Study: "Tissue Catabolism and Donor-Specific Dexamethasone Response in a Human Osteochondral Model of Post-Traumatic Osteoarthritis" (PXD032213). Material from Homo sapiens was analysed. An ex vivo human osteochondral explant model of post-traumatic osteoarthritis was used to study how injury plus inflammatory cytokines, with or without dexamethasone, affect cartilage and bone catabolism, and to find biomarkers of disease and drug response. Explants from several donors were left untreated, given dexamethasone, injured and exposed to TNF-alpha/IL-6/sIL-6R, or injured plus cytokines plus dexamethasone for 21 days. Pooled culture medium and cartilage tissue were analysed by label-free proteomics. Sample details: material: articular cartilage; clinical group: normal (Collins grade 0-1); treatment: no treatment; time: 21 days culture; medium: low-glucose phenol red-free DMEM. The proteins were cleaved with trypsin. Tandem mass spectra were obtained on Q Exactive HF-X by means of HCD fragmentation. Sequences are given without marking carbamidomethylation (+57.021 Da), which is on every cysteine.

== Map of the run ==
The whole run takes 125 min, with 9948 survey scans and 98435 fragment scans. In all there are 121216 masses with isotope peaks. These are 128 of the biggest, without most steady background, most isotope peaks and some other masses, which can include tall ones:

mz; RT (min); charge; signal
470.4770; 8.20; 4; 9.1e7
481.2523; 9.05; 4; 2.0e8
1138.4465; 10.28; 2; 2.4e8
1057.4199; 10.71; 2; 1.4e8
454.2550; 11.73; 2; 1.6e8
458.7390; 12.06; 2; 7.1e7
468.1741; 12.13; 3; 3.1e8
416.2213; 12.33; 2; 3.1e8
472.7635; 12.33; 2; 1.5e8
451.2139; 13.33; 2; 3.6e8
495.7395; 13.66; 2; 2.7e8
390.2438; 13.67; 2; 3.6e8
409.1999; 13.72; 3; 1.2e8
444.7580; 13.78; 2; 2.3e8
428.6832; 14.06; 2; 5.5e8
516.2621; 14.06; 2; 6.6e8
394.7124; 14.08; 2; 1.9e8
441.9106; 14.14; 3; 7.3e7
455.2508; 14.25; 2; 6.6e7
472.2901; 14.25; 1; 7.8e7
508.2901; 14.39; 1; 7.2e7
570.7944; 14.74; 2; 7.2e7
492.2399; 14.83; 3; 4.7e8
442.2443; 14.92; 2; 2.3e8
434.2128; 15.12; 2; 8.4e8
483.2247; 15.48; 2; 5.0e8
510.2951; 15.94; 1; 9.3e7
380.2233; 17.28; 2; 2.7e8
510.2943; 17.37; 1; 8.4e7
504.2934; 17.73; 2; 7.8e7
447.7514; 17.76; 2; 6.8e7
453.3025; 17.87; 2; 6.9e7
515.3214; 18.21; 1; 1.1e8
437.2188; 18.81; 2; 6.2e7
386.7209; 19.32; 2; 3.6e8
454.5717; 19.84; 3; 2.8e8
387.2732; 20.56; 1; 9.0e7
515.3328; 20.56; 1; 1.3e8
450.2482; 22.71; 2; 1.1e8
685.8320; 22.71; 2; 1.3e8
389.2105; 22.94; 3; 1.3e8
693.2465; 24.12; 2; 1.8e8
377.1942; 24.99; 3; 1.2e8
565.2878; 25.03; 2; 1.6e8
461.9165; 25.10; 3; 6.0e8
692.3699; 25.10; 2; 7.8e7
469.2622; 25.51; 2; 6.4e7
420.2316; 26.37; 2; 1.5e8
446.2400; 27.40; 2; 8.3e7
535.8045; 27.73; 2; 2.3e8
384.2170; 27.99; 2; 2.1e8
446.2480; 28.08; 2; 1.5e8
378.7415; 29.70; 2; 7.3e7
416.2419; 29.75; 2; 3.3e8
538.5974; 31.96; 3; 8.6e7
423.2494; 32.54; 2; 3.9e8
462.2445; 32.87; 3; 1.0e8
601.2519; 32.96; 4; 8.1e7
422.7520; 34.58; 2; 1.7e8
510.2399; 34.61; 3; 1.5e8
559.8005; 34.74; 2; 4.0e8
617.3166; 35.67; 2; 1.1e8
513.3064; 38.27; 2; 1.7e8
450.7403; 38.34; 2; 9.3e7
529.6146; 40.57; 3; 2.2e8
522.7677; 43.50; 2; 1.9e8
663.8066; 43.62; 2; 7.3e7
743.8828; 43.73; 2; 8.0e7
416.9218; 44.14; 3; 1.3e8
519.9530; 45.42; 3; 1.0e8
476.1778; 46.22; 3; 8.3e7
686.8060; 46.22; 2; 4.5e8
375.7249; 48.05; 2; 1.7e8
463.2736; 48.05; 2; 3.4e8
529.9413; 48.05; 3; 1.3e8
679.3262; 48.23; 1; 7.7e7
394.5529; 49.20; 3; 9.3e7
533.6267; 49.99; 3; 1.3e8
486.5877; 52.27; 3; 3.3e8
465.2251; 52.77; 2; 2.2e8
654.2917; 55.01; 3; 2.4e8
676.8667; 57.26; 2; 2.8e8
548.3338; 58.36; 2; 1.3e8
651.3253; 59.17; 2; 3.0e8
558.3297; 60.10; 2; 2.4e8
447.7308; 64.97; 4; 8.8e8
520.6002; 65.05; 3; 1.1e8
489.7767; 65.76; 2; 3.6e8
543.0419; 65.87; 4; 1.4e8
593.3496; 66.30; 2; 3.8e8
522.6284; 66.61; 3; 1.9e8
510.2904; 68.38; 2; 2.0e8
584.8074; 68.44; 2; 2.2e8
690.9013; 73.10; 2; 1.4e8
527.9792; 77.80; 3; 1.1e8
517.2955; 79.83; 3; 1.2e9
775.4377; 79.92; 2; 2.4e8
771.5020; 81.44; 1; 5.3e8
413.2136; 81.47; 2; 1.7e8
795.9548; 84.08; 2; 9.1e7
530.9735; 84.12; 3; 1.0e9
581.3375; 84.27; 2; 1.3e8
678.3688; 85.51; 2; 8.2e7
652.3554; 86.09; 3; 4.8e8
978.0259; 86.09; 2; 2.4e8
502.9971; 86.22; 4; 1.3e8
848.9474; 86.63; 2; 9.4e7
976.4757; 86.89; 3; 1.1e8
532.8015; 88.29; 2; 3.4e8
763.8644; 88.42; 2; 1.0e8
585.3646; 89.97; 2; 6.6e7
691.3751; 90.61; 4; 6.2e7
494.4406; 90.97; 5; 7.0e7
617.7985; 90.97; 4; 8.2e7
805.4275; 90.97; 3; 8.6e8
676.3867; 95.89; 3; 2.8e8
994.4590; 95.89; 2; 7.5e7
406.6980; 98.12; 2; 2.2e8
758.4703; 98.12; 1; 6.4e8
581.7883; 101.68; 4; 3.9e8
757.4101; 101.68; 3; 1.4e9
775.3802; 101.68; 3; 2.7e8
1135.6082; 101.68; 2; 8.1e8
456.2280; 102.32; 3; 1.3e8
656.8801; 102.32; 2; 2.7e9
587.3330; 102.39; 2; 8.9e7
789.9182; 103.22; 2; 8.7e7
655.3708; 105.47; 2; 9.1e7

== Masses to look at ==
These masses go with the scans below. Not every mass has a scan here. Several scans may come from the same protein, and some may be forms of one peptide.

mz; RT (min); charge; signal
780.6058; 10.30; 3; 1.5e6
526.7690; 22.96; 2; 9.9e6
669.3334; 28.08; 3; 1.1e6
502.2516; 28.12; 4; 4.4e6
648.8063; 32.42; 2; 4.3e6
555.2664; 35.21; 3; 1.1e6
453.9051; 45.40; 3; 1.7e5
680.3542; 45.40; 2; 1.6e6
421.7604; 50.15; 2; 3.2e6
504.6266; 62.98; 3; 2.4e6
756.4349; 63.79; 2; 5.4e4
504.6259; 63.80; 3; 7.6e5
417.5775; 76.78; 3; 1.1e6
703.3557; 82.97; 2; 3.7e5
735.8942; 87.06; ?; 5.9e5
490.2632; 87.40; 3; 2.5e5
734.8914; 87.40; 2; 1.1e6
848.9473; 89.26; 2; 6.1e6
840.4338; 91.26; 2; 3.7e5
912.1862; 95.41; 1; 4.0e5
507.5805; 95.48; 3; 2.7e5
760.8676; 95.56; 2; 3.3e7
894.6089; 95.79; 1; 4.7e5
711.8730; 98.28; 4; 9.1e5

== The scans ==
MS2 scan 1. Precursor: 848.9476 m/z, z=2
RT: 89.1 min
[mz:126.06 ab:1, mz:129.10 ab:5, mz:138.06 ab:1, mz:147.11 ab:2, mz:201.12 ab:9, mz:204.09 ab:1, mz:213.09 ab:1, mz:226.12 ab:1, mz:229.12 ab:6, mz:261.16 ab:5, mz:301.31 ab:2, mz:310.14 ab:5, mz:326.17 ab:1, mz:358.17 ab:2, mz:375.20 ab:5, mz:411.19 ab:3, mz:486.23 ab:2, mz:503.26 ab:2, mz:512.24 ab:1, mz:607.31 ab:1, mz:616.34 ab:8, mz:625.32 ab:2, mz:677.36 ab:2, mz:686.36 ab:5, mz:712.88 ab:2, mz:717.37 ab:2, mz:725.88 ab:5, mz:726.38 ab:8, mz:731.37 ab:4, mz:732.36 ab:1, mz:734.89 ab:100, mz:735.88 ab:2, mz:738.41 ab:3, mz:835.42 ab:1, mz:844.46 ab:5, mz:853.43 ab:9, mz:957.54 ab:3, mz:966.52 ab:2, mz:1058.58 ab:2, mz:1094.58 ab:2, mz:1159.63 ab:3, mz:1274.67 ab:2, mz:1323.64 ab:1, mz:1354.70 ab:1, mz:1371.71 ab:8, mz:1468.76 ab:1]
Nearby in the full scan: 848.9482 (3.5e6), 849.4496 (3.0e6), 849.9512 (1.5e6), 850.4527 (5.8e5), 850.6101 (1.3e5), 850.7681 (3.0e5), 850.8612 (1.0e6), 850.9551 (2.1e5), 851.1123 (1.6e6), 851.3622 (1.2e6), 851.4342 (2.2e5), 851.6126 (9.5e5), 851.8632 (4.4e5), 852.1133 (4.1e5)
Identified fragments: y1 +K (147.11), y2 +N (261.16), y3 +N (375.20), y4 +Q (503.26), y5 +L (616.34), y6 +D (731.37), y7 +L (844.46), y8 +L (957.54), y9 +T (1058.58), y10 +T (1159.63), y11 +D (1274.67), y12 +P (1371.71), y12(2+) (686.36), y13 +P (1468.76), y13(2+) (734.89), b2 +DL (229.12), b3 +P (326.17), b8 (853.43), b9 +L (966.52), y1-18 (129.10), y3-17 (358.17), y4-17 (486.23), y12-17 (1354.70), y12-18(2+) (677.36), y13-18(2+) (725.88), y13-17(2+) (726.38), b8-18 (835.42), a2 (201.12), int(PD) (213.09), int(PPD) (310.14), int(PPDT) (411.19), int(PPDTT) (512.24), int(PPDTTL) (625.32)
Sequence: DLPPDTTLLDLQNNK (very strong, 99%)

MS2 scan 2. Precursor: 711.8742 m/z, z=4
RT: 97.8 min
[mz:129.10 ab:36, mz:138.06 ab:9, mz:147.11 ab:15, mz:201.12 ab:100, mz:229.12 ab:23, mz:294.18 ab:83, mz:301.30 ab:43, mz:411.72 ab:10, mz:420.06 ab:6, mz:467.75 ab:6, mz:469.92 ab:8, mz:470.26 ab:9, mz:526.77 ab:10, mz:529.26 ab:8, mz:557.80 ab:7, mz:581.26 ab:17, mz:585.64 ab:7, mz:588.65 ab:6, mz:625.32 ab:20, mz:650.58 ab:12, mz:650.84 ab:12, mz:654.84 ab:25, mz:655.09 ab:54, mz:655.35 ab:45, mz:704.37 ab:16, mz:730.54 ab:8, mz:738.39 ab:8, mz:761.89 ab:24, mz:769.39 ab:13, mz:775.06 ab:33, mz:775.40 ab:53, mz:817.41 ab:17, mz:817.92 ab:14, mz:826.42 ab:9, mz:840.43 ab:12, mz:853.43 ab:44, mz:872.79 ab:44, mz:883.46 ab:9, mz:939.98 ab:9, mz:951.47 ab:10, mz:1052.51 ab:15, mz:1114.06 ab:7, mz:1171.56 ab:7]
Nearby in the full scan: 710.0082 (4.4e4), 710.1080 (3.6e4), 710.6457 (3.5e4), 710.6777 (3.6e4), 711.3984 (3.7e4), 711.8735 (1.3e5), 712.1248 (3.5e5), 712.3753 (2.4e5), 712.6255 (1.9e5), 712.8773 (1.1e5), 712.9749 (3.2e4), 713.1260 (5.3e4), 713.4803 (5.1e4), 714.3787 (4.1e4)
Against scan 1, this peptide measures about 1147.59 Da heavier. The peaks in common include that scan's b2, b8 and y1.
Identified fragments: y1 +K (147.11), y2 +F (294.18), y5 +DGD (581.26), y7(2+) +IK (411.72), y8 +E (951.47), y9 +T (1052.51), y9(2+) (526.77), y12(2+) +NKI (704.37), y12(3+) (469.92), y13(2+) +N(+0.98) (761.89), y15(3+) +LQ (588.65), y16(2+) +D (939.98), y23(3+) (872.79), y23(4+) (654.84), b2 +DL (229.12), b8 (853.43), b15(2+) (840.43), y1-18 (129.10), y14-17(2+) (817.41), a2 (201.12), int(LDLQ) (470.26), int(PPDTTL) (625.32), y23(4+) M+1 (655.09), y23(4+) M+2 (655.35)
Sequence: DLPPDTTLLDLQN(+0.98)NKITEIKDGDFK (moderate, 80%); DLPPDTTLLDLQNN(+0.98)KITEIKDGDFK (very weak, 15%)
The doubt is over which residue is modified.

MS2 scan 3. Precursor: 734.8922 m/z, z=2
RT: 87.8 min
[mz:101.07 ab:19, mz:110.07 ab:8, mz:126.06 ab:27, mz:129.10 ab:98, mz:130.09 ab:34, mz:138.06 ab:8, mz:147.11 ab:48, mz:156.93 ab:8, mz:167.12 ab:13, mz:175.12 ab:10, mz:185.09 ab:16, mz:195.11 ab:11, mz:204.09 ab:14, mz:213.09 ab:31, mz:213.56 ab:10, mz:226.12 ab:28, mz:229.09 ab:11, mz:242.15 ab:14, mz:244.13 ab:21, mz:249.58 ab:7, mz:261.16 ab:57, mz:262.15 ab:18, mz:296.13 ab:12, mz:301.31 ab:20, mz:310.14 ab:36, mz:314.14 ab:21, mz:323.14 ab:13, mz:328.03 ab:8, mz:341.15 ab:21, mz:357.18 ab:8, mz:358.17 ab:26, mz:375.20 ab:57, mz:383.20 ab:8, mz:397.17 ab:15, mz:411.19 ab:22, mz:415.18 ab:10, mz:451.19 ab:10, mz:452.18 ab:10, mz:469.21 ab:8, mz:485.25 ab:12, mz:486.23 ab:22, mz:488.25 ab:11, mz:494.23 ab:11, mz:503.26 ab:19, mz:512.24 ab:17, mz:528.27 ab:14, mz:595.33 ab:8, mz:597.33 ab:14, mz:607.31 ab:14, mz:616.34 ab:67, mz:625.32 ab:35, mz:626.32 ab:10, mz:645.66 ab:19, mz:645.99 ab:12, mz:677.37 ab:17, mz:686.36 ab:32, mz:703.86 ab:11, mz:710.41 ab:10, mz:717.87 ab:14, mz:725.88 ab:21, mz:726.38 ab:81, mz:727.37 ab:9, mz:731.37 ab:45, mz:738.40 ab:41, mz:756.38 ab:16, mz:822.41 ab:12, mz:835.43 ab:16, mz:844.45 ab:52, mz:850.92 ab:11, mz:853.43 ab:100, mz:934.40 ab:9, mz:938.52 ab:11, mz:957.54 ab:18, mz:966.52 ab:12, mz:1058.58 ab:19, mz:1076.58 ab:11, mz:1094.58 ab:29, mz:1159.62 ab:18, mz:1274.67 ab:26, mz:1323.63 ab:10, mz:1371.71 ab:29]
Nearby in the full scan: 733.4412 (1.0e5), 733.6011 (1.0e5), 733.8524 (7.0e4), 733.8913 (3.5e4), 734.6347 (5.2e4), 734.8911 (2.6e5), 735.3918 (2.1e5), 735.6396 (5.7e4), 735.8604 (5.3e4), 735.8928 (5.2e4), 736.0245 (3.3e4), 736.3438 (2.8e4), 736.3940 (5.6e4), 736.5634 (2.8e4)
Relative to scan 1, this peptide measures about 228.11 Da lighter. The peaks in common include scan 1's y6, y7, y8, y9, y10, y11, y12 and y12(2+). Moved by the same mass: that scan's b8 to 625.32 (b6 here), b9 to 738.40 (b7 here).
Identified fragments: y1 +K (147.11), y2 +N (261.16), y3 +N (375.20), y4 +Q (503.26), y5 +L (616.34), y6 +D (731.37), y7 +L (844.45), y8 +L (957.54), y9 +T (1058.58), y10 +T (1159.62), y11 +D (1274.67), y12 +P (1371.71), y12(2+) (686.36), b2 +PP (195.11), b3 +D (310.14), b4 +T (411.19), b5 +T (512.24), b6 +L (625.32), b7 +L (738.40), b8 +D (853.43), b9 +L (966.52), b10 +Q (1094.58), y1-18 (129.10), y1-17 (130.09), y2-17 (244.13), y3-17 (358.17), y4-18 (485.25), y4-17 (486.23), y6-18(2+) (357.18), y12-18(2+) (677.37), b5-18 (494.23), b6-18 (607.31), b8-18 (835.43), b10-18 (1076.58), a2 (167.12), a4 (383.20), a6 (597.33), a7 (710.41), a9 (938.52), precursor-18(2+) (725.88), precursor-17(2+) (726.38), int(PD-28) (185.09), int(PD) (213.09), int(NN) (229.09), int(LQ) (242.15), int(PDT) (314.14), int(PDTT) (415.18), int(PDTTL) (528.27), immonium Q (101.07)
Sequence: PPDTTLLDLQNNK (very strong, 99%)

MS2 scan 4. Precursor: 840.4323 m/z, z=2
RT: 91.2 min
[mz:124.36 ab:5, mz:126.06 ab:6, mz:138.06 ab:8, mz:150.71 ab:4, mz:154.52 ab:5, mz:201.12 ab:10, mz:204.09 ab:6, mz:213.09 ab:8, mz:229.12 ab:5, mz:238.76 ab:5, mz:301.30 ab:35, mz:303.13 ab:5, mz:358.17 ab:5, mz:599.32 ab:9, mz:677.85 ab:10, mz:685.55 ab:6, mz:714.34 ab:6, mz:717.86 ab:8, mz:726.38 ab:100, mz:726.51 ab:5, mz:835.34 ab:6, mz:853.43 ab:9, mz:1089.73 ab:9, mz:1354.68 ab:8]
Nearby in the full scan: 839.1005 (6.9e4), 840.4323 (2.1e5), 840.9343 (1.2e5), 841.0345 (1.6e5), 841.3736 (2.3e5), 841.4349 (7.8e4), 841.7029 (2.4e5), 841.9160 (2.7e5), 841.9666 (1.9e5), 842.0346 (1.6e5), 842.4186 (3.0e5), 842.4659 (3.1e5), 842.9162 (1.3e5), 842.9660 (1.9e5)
Identified fragments: y3 +N(-17.03)NK (358.17), y5 +LQ (599.32), y6 +D (714.34), y12 (1354.68), y12(2+) (677.85), y13(2+) +P (726.38), b2 +DL (229.12), b8 (853.43), y13-17(2+) (717.86), a2 (201.12), int(PD) (213.09)
Sequence: DLPPDTTLLDLQN(-17.03)NK (very weak, 20%); DLPPDTTLLDLQNN(-17.03)K (very weak, 20%); something unlisted (weak, 60%)
The doubt is over which residue is modified.

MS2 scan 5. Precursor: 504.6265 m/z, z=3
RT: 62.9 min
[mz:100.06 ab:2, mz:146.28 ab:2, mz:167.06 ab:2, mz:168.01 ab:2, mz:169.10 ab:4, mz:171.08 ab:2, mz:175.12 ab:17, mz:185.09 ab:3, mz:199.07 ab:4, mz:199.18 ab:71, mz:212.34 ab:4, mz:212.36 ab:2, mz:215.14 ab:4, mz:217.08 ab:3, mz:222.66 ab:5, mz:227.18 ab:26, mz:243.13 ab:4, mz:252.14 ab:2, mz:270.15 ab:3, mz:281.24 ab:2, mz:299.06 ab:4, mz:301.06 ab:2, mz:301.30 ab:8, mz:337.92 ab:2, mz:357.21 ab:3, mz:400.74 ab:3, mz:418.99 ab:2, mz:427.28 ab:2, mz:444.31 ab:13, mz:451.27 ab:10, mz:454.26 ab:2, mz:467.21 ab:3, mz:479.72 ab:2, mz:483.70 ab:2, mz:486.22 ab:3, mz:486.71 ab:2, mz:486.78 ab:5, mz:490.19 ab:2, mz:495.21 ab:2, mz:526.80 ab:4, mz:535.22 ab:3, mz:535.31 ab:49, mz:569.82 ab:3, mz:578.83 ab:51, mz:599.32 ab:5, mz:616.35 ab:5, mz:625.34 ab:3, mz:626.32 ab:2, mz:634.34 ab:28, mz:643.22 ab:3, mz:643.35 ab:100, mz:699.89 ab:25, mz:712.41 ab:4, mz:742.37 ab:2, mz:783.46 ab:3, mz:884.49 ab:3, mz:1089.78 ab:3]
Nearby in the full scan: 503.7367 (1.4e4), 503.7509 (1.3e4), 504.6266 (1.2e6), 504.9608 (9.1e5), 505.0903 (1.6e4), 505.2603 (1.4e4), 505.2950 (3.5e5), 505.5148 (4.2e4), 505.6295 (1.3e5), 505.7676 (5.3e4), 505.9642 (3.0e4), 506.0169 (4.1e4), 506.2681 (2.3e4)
Identified fragments: y1 +R (175.12), y3 +IR (444.31), y3(2+) (222.66), y5 +GD (616.35), y7(2+) +AL (400.74), y8(2+) +T (451.27), y9(2+) +A (486.78), y10(2+) +P (535.31), y11(2+) +S (578.83), y12(2+) +E (643.35), y13(2+) +L (699.89), b2 +LL (227.18), y3-17 (427.28), y5-17 (599.32), y6-17 (712.41), y8-17 (884.49), y10-17(2+) (526.80), y11-18(2+) (569.82), y12-18(2+) (634.34), a2 (199.18), int(PA) (169.10), int(SP) (185.09), int(ES-18) (199.07), int(LE-28) (215.14), int(ES) (217.08), int(LE) (243.13), int(PAT-18) (252.14), int(PAT) (270.15), int(ATAL) (357.21), int(PATAL) (454.26)
Sequence: LLESPATALGDIRR (very strong, 99%)

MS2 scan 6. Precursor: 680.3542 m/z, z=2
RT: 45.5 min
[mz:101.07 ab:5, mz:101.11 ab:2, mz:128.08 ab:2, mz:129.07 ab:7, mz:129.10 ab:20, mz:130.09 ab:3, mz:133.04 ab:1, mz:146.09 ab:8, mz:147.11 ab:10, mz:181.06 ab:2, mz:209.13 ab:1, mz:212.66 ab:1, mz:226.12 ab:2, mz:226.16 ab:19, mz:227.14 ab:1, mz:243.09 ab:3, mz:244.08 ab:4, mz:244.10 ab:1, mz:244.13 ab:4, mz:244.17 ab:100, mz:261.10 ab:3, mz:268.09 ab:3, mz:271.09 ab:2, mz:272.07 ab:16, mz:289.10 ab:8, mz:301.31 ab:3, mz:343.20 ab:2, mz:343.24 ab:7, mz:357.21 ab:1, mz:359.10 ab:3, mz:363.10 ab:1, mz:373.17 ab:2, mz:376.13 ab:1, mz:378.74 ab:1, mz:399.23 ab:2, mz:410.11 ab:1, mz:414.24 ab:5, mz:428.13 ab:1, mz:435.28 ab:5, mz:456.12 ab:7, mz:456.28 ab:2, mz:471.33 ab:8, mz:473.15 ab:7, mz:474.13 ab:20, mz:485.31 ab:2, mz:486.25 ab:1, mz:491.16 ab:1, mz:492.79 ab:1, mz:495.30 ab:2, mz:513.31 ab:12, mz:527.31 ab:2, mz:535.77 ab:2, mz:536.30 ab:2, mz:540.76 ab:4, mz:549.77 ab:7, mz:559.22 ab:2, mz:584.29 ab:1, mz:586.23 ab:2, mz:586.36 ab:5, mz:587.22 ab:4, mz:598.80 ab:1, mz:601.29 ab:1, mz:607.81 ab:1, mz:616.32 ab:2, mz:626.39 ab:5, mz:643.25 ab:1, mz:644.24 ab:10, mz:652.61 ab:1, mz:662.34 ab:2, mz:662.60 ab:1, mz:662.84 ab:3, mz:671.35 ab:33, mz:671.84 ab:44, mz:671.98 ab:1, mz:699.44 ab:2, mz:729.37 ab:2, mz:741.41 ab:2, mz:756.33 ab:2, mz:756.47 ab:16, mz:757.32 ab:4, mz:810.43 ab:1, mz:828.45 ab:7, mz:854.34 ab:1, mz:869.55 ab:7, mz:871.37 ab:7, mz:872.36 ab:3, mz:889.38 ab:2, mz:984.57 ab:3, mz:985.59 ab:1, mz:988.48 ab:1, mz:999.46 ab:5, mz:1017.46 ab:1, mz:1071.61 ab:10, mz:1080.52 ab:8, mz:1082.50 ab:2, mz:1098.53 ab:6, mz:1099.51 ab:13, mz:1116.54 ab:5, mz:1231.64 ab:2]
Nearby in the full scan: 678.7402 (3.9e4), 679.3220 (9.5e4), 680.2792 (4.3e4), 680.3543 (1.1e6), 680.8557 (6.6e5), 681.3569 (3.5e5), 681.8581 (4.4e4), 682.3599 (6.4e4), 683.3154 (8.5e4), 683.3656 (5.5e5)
Identified fragments: y1 +K (147.11), y2 +P (244.17), y3 +V (343.24), y4 +K (471.33), y5 +D (586.36), y6 +L (699.44), y7 +G (756.47), y7(2+) (378.74), y8 +L (869.55), y8(2+) (435.28), y9 +D (984.57), y9(2+) (492.79), y10 +S (1071.61), y11 +C (1231.64), y11(2+) (616.32), b2 +QC (289.10), b3 +S (376.13), b4 +D (491.16), b8 (889.38), b10 +KV (1116.54), y1-18 (129.10), y1-17 (130.09), y2-18 (226.16), y2-17 (227.14), y11-17(2+) (607.81), b2-18 (271.09), b2-17 (272.07), b3-17 (359.10), b4-18 (473.15), b4-17 (474.13), b5-18 (586.23), b5-17 (587.22), b6-18 (643.25), b6-17 (644.24), b7-18 (756.33), b7-17 (757.32), b8-18 (871.37), b9-18 (999.46), b10-18 (1098.53), b10-17 (1099.51), b10-18(2+) (549.77), a1 (101.07), a2 (261.10), precursor-18(2+) (671.35), precursor-17(2+) (671.84), int(DKV) (343.20), int(LDK) (357.21), int(CSD) (363.10), int(SDLG) (373.17), int(DLGL) (399.23), int(GLDK) (414.24), int(LDKV) (456.28), immonium K (101.11), immonium C(cam) (133.04)
Sequence: QCSDLGLDKVPK (very strong, 99%)

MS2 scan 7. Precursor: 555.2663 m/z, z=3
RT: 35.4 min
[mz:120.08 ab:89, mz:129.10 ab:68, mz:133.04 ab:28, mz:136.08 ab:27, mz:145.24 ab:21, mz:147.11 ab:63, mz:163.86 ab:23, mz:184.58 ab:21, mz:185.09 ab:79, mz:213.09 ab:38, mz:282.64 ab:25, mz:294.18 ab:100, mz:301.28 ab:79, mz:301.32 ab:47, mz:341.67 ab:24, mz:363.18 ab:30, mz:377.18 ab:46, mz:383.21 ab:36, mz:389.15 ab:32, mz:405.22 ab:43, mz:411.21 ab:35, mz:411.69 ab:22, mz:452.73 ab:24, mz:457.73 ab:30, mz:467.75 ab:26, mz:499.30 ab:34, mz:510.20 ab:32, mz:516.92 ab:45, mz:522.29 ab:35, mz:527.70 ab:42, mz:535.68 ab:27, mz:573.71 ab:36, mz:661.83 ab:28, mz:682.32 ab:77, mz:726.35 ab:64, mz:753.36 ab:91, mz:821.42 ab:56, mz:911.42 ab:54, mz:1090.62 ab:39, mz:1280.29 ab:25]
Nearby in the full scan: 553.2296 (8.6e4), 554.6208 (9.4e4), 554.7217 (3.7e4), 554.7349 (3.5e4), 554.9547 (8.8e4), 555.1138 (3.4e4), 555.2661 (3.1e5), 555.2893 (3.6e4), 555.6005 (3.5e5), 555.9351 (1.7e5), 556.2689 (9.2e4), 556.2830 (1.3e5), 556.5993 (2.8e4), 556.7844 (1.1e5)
Identified fragments: y1 +K (147.11), y2 +F (294.18), y4 +VE (522.29), y5 +C (682.32), y5(2+) (341.67), y12(2+) (661.83), y13(2+) +E (726.35), b2 +DP (213.09), b7 (753.36), b7(2+) (377.18), b9 +SA (911.42), y1-18 (129.10), y3-18 (405.22), b8-18(2+) (411.69), a2 (185.09), int(CVE) (389.15), immonium F (120.08), immonium C(cam) (133.04)
Sequence: DPERPGTSAACVEFK (very strong, 98%)

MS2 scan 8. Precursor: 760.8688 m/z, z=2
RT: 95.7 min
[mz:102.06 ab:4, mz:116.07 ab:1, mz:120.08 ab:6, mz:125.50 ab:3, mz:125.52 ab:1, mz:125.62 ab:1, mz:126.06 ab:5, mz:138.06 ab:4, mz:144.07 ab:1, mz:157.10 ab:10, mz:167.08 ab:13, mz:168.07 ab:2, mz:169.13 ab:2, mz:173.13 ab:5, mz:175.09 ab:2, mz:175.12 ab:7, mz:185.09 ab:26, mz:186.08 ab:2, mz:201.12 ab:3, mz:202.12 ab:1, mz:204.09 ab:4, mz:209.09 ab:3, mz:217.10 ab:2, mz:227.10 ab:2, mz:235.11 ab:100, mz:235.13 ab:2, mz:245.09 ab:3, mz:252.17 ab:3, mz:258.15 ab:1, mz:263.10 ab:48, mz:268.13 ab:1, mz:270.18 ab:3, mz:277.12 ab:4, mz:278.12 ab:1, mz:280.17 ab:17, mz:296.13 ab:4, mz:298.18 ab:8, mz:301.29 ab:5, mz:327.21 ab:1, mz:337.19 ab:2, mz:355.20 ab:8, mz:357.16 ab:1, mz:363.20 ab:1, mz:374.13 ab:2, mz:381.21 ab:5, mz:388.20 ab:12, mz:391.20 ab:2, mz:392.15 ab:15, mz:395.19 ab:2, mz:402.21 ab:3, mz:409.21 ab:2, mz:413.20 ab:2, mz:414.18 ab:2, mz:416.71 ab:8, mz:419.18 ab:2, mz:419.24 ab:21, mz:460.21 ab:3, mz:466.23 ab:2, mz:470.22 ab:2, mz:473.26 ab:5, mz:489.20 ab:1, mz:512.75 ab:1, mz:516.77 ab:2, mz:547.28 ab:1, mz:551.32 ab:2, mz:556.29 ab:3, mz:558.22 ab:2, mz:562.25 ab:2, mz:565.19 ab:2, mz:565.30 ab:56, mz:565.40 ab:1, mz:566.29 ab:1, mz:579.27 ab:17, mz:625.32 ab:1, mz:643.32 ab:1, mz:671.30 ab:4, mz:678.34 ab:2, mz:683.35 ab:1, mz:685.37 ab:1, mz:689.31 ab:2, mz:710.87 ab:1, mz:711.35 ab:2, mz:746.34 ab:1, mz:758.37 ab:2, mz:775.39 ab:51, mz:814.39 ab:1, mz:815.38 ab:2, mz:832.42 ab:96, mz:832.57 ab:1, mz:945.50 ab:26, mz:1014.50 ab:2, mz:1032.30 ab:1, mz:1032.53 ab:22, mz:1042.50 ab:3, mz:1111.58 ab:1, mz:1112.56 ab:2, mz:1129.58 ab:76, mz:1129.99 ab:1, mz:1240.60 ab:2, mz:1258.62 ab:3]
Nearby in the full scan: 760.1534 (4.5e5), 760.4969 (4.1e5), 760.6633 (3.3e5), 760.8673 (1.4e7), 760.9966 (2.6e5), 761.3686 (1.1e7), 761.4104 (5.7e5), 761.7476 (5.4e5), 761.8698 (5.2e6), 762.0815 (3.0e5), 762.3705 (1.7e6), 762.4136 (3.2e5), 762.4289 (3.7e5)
Identified fragments: y1 +R (175.12), y3 +PF (419.24), y4 +C (579.27), y5 +V (678.34), y6 +P (775.39), y6(2+) (388.20), y7 +G (832.42), y7(2+) (416.71), y8 +L (945.50), y8(2+) (473.26), y9 +S (1032.53), y9(2+) (516.77), y10 +P (1129.58), y10(2+) (565.30), y11 +E (1258.62), b2 +DF (263.10), b3 +E (392.15), b4 +P (489.20), b6 +SL (689.31), b7 +G (746.34), y3-17 (402.21), y4-17 (562.25), y6-17 (758.37), y7-17 (815.38), y10-18 (1111.58), y10-17 (1112.56), y10-18(2+) (556.29), b2-18 (245.09), b3-18 (374.13), b5-18 (558.22), b6-18 (671.30), a2 (235.11), int(PS-28) (157.10), int(PS-18) (167.08), int(SL-28) (173.13), int(PS) (185.09), int(SL) (201.12), int(EP-18) (209.09), int(EP) (227.10), int(SLG) (258.15), int(FE) (277.12), int(PSL-18) (280.17), int(PSL) (298.18), int(PSLG) (355.20), int(PVC) (357.16), int(GPVC) (414.18), int(PSLGPV) (551.32), immonium E (102.06), immonium F (120.08)
Sequence: DFEPSLGPVCPFR (very strong, 99%)

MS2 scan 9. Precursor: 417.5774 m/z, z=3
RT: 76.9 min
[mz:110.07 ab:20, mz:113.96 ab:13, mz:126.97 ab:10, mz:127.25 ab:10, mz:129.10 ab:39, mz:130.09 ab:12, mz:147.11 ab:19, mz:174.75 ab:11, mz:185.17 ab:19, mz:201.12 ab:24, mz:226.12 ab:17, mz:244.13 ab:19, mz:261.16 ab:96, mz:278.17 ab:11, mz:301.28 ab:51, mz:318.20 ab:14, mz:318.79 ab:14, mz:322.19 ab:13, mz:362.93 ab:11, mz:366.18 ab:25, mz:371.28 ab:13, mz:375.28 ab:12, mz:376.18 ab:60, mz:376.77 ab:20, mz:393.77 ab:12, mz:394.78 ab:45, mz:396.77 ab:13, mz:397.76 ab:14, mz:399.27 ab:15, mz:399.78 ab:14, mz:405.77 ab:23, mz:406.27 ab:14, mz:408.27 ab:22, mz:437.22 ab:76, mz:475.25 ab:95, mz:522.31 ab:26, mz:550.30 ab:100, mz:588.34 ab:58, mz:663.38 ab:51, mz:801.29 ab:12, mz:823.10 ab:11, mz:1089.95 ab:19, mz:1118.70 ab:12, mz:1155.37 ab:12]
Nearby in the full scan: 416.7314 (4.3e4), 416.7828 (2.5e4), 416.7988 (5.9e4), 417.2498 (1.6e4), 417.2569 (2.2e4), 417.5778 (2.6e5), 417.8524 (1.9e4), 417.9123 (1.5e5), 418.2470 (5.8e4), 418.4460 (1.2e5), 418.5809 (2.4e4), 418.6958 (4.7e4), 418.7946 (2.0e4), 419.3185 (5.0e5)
Identified fragments: y1 +K (147.11), y2 +N (261.16), y3 +N(+0.98) (376.18), y4 +V (475.25), y5 +L (588.34), b3 +N(+0.98)LH (366.18), b4 +A (437.22), b5 +L (550.30), b6 +I (663.38), y1-18 (129.10), y1-17 (130.09), y2-17 (244.13), a2 (201.12), a5 (522.31), int(LHA) (322.19), immonium H (110.07)
Sequence: N(+0.98)LHALILVN(+0.98)NK (strong, 95%)

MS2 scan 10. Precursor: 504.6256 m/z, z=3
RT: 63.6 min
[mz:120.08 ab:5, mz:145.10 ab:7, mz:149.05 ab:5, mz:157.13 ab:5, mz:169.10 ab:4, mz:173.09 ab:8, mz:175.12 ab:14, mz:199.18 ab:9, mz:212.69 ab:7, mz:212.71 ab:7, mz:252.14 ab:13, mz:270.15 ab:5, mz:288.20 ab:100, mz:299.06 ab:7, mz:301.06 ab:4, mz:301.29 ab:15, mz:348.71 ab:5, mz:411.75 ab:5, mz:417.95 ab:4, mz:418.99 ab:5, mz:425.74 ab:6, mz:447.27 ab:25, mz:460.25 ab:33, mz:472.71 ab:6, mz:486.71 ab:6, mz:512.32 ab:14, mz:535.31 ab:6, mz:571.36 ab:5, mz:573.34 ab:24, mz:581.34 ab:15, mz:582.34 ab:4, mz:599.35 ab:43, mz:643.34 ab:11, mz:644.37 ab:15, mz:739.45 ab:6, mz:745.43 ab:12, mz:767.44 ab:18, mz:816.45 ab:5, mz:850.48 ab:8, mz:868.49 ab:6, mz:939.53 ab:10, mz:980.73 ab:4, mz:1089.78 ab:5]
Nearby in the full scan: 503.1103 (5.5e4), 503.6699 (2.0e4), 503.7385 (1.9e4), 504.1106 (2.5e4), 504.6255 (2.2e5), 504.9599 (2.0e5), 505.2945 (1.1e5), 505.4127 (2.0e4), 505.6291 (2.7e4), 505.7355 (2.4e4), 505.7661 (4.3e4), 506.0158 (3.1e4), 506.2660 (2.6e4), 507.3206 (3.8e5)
Identified fragments: y1 +R (175.12), y2 +I (288.20), y4 +GD (460.25), y5 +L (573.34), y6 +A (644.37), y7 +T (745.43), y8 +A (816.45), b4 (512.32), b5 +S (599.35), b6(2+) +P (348.71), b7 +A (767.44), b8 +T (868.49), b9 +A (939.53), b5-18 (581.34), b8-18 (850.48), b8-18(2+) (425.74), a5 (571.36), a7 (739.45), int(AT-28) (145.10), int(PA) (169.10), int(AT) (173.09), int(PAT-18) (252.14), int(PAT) (270.15)
Sequence: RLLESPATALGDIR (very strong, 99%)

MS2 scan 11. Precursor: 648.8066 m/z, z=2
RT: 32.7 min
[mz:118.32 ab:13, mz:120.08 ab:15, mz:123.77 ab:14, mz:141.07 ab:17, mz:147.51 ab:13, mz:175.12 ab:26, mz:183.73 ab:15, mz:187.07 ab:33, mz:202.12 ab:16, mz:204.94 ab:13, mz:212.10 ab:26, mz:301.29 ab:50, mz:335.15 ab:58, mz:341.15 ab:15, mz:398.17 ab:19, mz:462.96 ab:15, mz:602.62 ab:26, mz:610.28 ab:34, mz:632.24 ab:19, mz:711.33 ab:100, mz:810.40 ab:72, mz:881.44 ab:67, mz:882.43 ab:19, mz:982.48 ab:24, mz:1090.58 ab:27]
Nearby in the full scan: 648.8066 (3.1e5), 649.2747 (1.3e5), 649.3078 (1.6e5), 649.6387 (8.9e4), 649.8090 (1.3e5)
Identified fragments: y1 +R (175.12), y2 +C (335.15), y4 +FQ (610.28), y5 +T (711.33), y6 +V (810.40), y7 +A (881.44), y8 +T (982.48), b2 +AD (187.07), b5-18 (398.17), immonium F (120.08)
Sequence: ADAGTAVTFQCR (very strong, 99%)

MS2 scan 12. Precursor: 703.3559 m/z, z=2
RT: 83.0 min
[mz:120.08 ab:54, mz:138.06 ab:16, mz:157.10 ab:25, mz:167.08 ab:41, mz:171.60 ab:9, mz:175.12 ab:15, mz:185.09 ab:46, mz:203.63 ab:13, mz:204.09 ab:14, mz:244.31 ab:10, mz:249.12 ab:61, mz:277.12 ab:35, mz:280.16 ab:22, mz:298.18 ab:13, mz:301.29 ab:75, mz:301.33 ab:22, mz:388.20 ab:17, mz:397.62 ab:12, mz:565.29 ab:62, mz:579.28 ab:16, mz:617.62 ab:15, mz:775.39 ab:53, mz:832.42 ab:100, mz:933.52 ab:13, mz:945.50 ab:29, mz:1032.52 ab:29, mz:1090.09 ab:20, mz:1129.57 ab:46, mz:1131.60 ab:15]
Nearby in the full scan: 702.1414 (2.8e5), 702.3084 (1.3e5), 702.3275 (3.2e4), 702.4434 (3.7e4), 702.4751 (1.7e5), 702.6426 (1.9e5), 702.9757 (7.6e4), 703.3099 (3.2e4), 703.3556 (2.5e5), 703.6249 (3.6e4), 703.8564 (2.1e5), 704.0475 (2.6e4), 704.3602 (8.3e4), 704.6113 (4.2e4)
Relative to scan 8, this peptide measures about 115.03 Da lighter. Shared peaks include that scan's y4, y6, y6(2+), y7, y8, y9, y10 and y10(2+). Shifted by that mass: scan 8's b3 to 277.12 (b2 here).
Identified fragments: y1 +R (175.12), y4 +CPF (579.28), y6 +PV (775.39), y6(2+) (388.20), y7 +G (832.42), y8 +L (945.50), y9 +S (1032.52), y10 +P (1129.57), y10(2+) (565.29), b2 +FE (277.12), a2 (249.12), int(PS-28) (157.10), int(PS-18) (167.08), int(PS) (185.09), int(PSL-18) (280.16), int(PSL) (298.18), immonium F (120.08)
Sequence: FEPSLGPVCPFR (very strong, 99%)

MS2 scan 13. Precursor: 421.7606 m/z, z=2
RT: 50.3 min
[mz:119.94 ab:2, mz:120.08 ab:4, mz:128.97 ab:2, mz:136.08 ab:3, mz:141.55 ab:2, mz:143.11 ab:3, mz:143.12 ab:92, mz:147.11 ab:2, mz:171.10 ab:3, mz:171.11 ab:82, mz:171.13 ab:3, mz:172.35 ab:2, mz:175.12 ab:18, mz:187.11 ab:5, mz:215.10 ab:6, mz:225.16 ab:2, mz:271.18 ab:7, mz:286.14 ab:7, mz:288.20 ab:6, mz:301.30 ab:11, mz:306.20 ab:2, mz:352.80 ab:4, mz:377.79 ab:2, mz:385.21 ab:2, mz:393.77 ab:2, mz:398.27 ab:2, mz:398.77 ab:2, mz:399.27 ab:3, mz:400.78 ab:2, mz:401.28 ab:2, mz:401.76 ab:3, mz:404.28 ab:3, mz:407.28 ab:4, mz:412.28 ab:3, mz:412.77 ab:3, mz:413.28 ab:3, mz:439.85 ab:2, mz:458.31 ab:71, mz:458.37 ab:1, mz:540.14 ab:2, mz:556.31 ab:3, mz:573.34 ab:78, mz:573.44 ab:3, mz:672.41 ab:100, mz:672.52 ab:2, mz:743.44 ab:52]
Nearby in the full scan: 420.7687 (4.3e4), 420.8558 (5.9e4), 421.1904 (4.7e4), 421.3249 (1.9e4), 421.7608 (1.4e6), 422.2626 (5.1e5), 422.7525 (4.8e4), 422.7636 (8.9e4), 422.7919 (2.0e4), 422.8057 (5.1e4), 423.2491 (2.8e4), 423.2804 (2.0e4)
Identified fragments: y1 +R (175.12), y2 +L (288.20), y4 +GL (458.31), y5 +N(+0.98) (573.34), y6 +V (672.41), y7 +A (743.44), b2 +VA (171.11), b4 +VN(+0.98) (385.21), y2-17 (271.18), y5-17 (556.31), a2 (143.12), int(VN(+0.98)-28) (187.11), int(VN(+0.98)) (215.10), int(AVN(+0.98)) (286.14)
Sequence: VAVN(+0.98)GLLR (very strong, 99%)

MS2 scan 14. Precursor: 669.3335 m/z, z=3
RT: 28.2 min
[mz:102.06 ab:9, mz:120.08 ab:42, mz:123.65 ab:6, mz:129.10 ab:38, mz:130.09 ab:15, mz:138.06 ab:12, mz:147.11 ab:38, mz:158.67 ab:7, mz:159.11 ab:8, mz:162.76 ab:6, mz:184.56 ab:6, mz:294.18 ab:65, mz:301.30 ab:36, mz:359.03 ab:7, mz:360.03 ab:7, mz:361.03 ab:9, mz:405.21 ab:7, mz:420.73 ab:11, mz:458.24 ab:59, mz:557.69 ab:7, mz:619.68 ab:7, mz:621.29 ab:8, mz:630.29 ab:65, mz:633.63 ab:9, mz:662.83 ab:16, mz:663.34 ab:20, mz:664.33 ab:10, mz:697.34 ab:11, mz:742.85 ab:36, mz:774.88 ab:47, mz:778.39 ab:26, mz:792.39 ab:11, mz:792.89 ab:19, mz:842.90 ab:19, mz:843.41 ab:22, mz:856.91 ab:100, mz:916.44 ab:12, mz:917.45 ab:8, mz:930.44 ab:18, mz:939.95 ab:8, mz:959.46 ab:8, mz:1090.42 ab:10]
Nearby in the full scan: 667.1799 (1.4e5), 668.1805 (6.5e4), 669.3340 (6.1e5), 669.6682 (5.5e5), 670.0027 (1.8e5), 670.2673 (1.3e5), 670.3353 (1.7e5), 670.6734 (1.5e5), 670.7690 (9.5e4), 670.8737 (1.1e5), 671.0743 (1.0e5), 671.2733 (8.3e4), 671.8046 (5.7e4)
Identified fragments: y1 +K (147.11), y2 +F (294.18), y14(2+) (774.88), b4 (458.24), b7(2+) +PER (420.73), b13(2+) (662.83), b14(2+) +C (742.85), b15(2+) +V (792.39), b16(2+) +E (856.91), b17(2+) +F (930.44), y1-18 (129.10), y1-17 (130.09), y3-18 (405.21), a2 (159.11), precursor-18(3+) (663.34), immonium E (102.06), immonium F (120.08), b15(2+) M+1 (792.89)
Sequence: SVRDPERPGTSAACVEFK (strong, 90%)

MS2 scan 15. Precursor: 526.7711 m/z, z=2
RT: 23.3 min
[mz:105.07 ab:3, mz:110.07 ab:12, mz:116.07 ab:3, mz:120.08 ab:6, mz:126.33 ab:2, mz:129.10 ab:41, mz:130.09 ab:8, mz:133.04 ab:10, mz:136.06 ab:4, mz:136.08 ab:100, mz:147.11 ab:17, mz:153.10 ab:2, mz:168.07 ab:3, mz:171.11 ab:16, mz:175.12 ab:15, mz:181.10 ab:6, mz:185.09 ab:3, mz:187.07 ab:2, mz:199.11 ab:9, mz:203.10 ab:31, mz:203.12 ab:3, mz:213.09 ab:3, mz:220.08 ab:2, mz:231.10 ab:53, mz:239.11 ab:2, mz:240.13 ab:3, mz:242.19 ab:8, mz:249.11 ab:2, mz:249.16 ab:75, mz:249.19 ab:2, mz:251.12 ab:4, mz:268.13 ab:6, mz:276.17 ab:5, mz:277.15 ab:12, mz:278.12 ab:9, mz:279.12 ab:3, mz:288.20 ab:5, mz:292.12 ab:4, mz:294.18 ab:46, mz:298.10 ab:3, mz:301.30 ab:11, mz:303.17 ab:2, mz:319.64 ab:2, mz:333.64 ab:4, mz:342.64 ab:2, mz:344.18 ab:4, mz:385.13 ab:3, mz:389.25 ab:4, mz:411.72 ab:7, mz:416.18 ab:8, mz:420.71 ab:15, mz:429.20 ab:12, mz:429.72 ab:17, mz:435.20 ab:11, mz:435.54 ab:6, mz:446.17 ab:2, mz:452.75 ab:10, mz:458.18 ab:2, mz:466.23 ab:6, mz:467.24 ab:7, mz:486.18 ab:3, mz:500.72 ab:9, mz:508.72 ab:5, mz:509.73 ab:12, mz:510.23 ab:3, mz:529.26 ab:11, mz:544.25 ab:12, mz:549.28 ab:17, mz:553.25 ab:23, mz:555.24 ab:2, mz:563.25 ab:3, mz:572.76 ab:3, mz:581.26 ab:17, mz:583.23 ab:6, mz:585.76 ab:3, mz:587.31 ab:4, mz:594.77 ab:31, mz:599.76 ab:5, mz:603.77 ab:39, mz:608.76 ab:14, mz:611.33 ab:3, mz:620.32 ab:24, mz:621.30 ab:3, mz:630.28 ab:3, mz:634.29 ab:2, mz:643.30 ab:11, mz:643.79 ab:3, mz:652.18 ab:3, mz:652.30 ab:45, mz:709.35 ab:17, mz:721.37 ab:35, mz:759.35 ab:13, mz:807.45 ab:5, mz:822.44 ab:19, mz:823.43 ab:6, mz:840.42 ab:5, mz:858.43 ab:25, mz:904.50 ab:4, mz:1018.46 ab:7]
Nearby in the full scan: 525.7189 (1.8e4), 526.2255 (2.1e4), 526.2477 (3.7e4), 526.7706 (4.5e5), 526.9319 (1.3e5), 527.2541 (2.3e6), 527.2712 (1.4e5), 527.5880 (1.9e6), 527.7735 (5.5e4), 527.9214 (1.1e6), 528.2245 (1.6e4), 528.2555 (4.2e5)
Identified fragments: y1 +K (147.11), y2 +F (294.18), y4 +GD (466.23), y5 +D (581.26), y6 +K (709.35), y7 +I (822.44), y7(2+) (411.72), b2 +TE (231.10), b3 +I (344.18), b5 +KD (587.31), b7 +GD (759.35), y1-18 (129.10), y1-17 (130.09), y2-18 (276.17), y2-17 (277.15), y5-18 (563.25), y8-18(2+) (467.24), b2-18 (213.09), a2 (203.10), int(KDGD) (416.18), immonium F (120.08)
Sequence: TEIKDGDFK (very strong, 99%)

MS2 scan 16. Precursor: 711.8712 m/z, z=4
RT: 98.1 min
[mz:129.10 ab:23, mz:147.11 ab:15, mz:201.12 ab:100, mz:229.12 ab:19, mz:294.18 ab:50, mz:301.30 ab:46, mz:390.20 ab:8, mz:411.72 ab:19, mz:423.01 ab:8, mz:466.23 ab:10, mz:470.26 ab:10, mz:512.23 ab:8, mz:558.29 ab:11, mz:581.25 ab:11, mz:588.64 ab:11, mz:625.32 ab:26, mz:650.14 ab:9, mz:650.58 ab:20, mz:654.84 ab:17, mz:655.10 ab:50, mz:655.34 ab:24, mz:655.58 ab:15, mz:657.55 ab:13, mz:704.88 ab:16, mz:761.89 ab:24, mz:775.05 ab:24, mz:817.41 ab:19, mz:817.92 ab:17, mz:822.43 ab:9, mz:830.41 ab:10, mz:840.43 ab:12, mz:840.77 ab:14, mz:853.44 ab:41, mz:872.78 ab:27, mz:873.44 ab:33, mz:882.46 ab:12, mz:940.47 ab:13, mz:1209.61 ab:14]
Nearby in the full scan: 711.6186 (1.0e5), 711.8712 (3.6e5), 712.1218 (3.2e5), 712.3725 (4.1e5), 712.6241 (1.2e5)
Identified fragments: y1 +K (147.11), y2 +F (294.18), y4 +GD (466.23), y5 +D (581.25), y7 +IK (822.43), y7(2+) (411.72), y13(2+) (761.89), y15(2+) +LQ (882.46), y15(3+) (588.64), y23(3+) (872.78), y23(4+) (654.84), b2 +DL (229.12), b8 (853.44), b15(2+) (840.43), y1-18 (129.10), y14-17(2+) (817.41), y15-18(2+) (873.44), b22-18(2+) (1209.61), a2 (201.12), int(LDLQ) (470.26), int(PPDTTL) (625.32)
Sequence: DLPPDTTLLDLQN(+0.98)NKITEIKDGDFK (weak, 45%); DLPPDTTLLDLQNN(+0.98)KITEIKDGDFK (weak, 40%); something unlisted (very weak, 15%)
The doubt is over which residue is modified.

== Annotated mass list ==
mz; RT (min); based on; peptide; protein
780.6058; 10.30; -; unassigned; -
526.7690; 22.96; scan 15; TEIKDGDFK; DCN
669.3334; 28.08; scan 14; SVRDPERPGTSAACVEFK; CILP2
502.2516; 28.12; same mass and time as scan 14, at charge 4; SVRDPERPGTSAACVEFK; CILP2
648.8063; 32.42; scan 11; ADAGTAVTFQCR; CILP2
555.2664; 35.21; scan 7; DPERPGTSAACVEFK; CILP2
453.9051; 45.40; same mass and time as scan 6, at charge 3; QCSDLGLDKVPK; DCN
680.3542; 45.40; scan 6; QCSDLGLDKVPK; DCN
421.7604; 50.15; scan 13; VAVN(+0.98)GLLR; CILP2
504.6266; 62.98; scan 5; LLESPATALGDIRR; CILP2
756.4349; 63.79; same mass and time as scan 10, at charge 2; RLLESPATALGDIR; CILP2
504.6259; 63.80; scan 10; RLLESPATALGDIR; CILP2
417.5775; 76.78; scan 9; N(+0.98)LHALILVN(+0.98)NK; DCN
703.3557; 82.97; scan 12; FEPSLGPVCPFR; DCN
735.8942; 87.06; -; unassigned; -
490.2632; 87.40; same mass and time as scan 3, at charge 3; PPDTTLLDLQNNK; DCN
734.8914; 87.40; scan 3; PPDTTLLDLQNNK; DCN
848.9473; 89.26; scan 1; DLPPDTTLLDLQNNK; DCN
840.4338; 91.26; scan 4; DLPPDTTLLDLQN(-17.03)NK (only a guess); DCN, if the peptide is right
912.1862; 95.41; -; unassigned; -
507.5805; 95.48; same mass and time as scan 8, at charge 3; DFEPSLGPVCPFR; DCN
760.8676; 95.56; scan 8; DFEPSLGPVCPFR; DCN
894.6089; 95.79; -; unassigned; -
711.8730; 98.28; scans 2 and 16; DLPPDTTLLDLQN(+0.98)NKITEIKDGDFK (site uncertain); DCN

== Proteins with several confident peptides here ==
- Scans 1, 2, 3, 6, 8, 9, 12, 15 and 16: 8 peptides of Decorin (DCN, P07585). These scans cover residues 45-57, 66-102 and 106-116 of its 359 residues. Scan 4 may belong here too.
- Scans 5, 7, 10, 11, 13 and 14: 6 peptides of Cartilage intermediate layer protein 2 (CILP2, Q8IUL8). These scans cover residues 977-994, 1021-1028, 1094-1105 and 1117-1131 of its 1156 residues.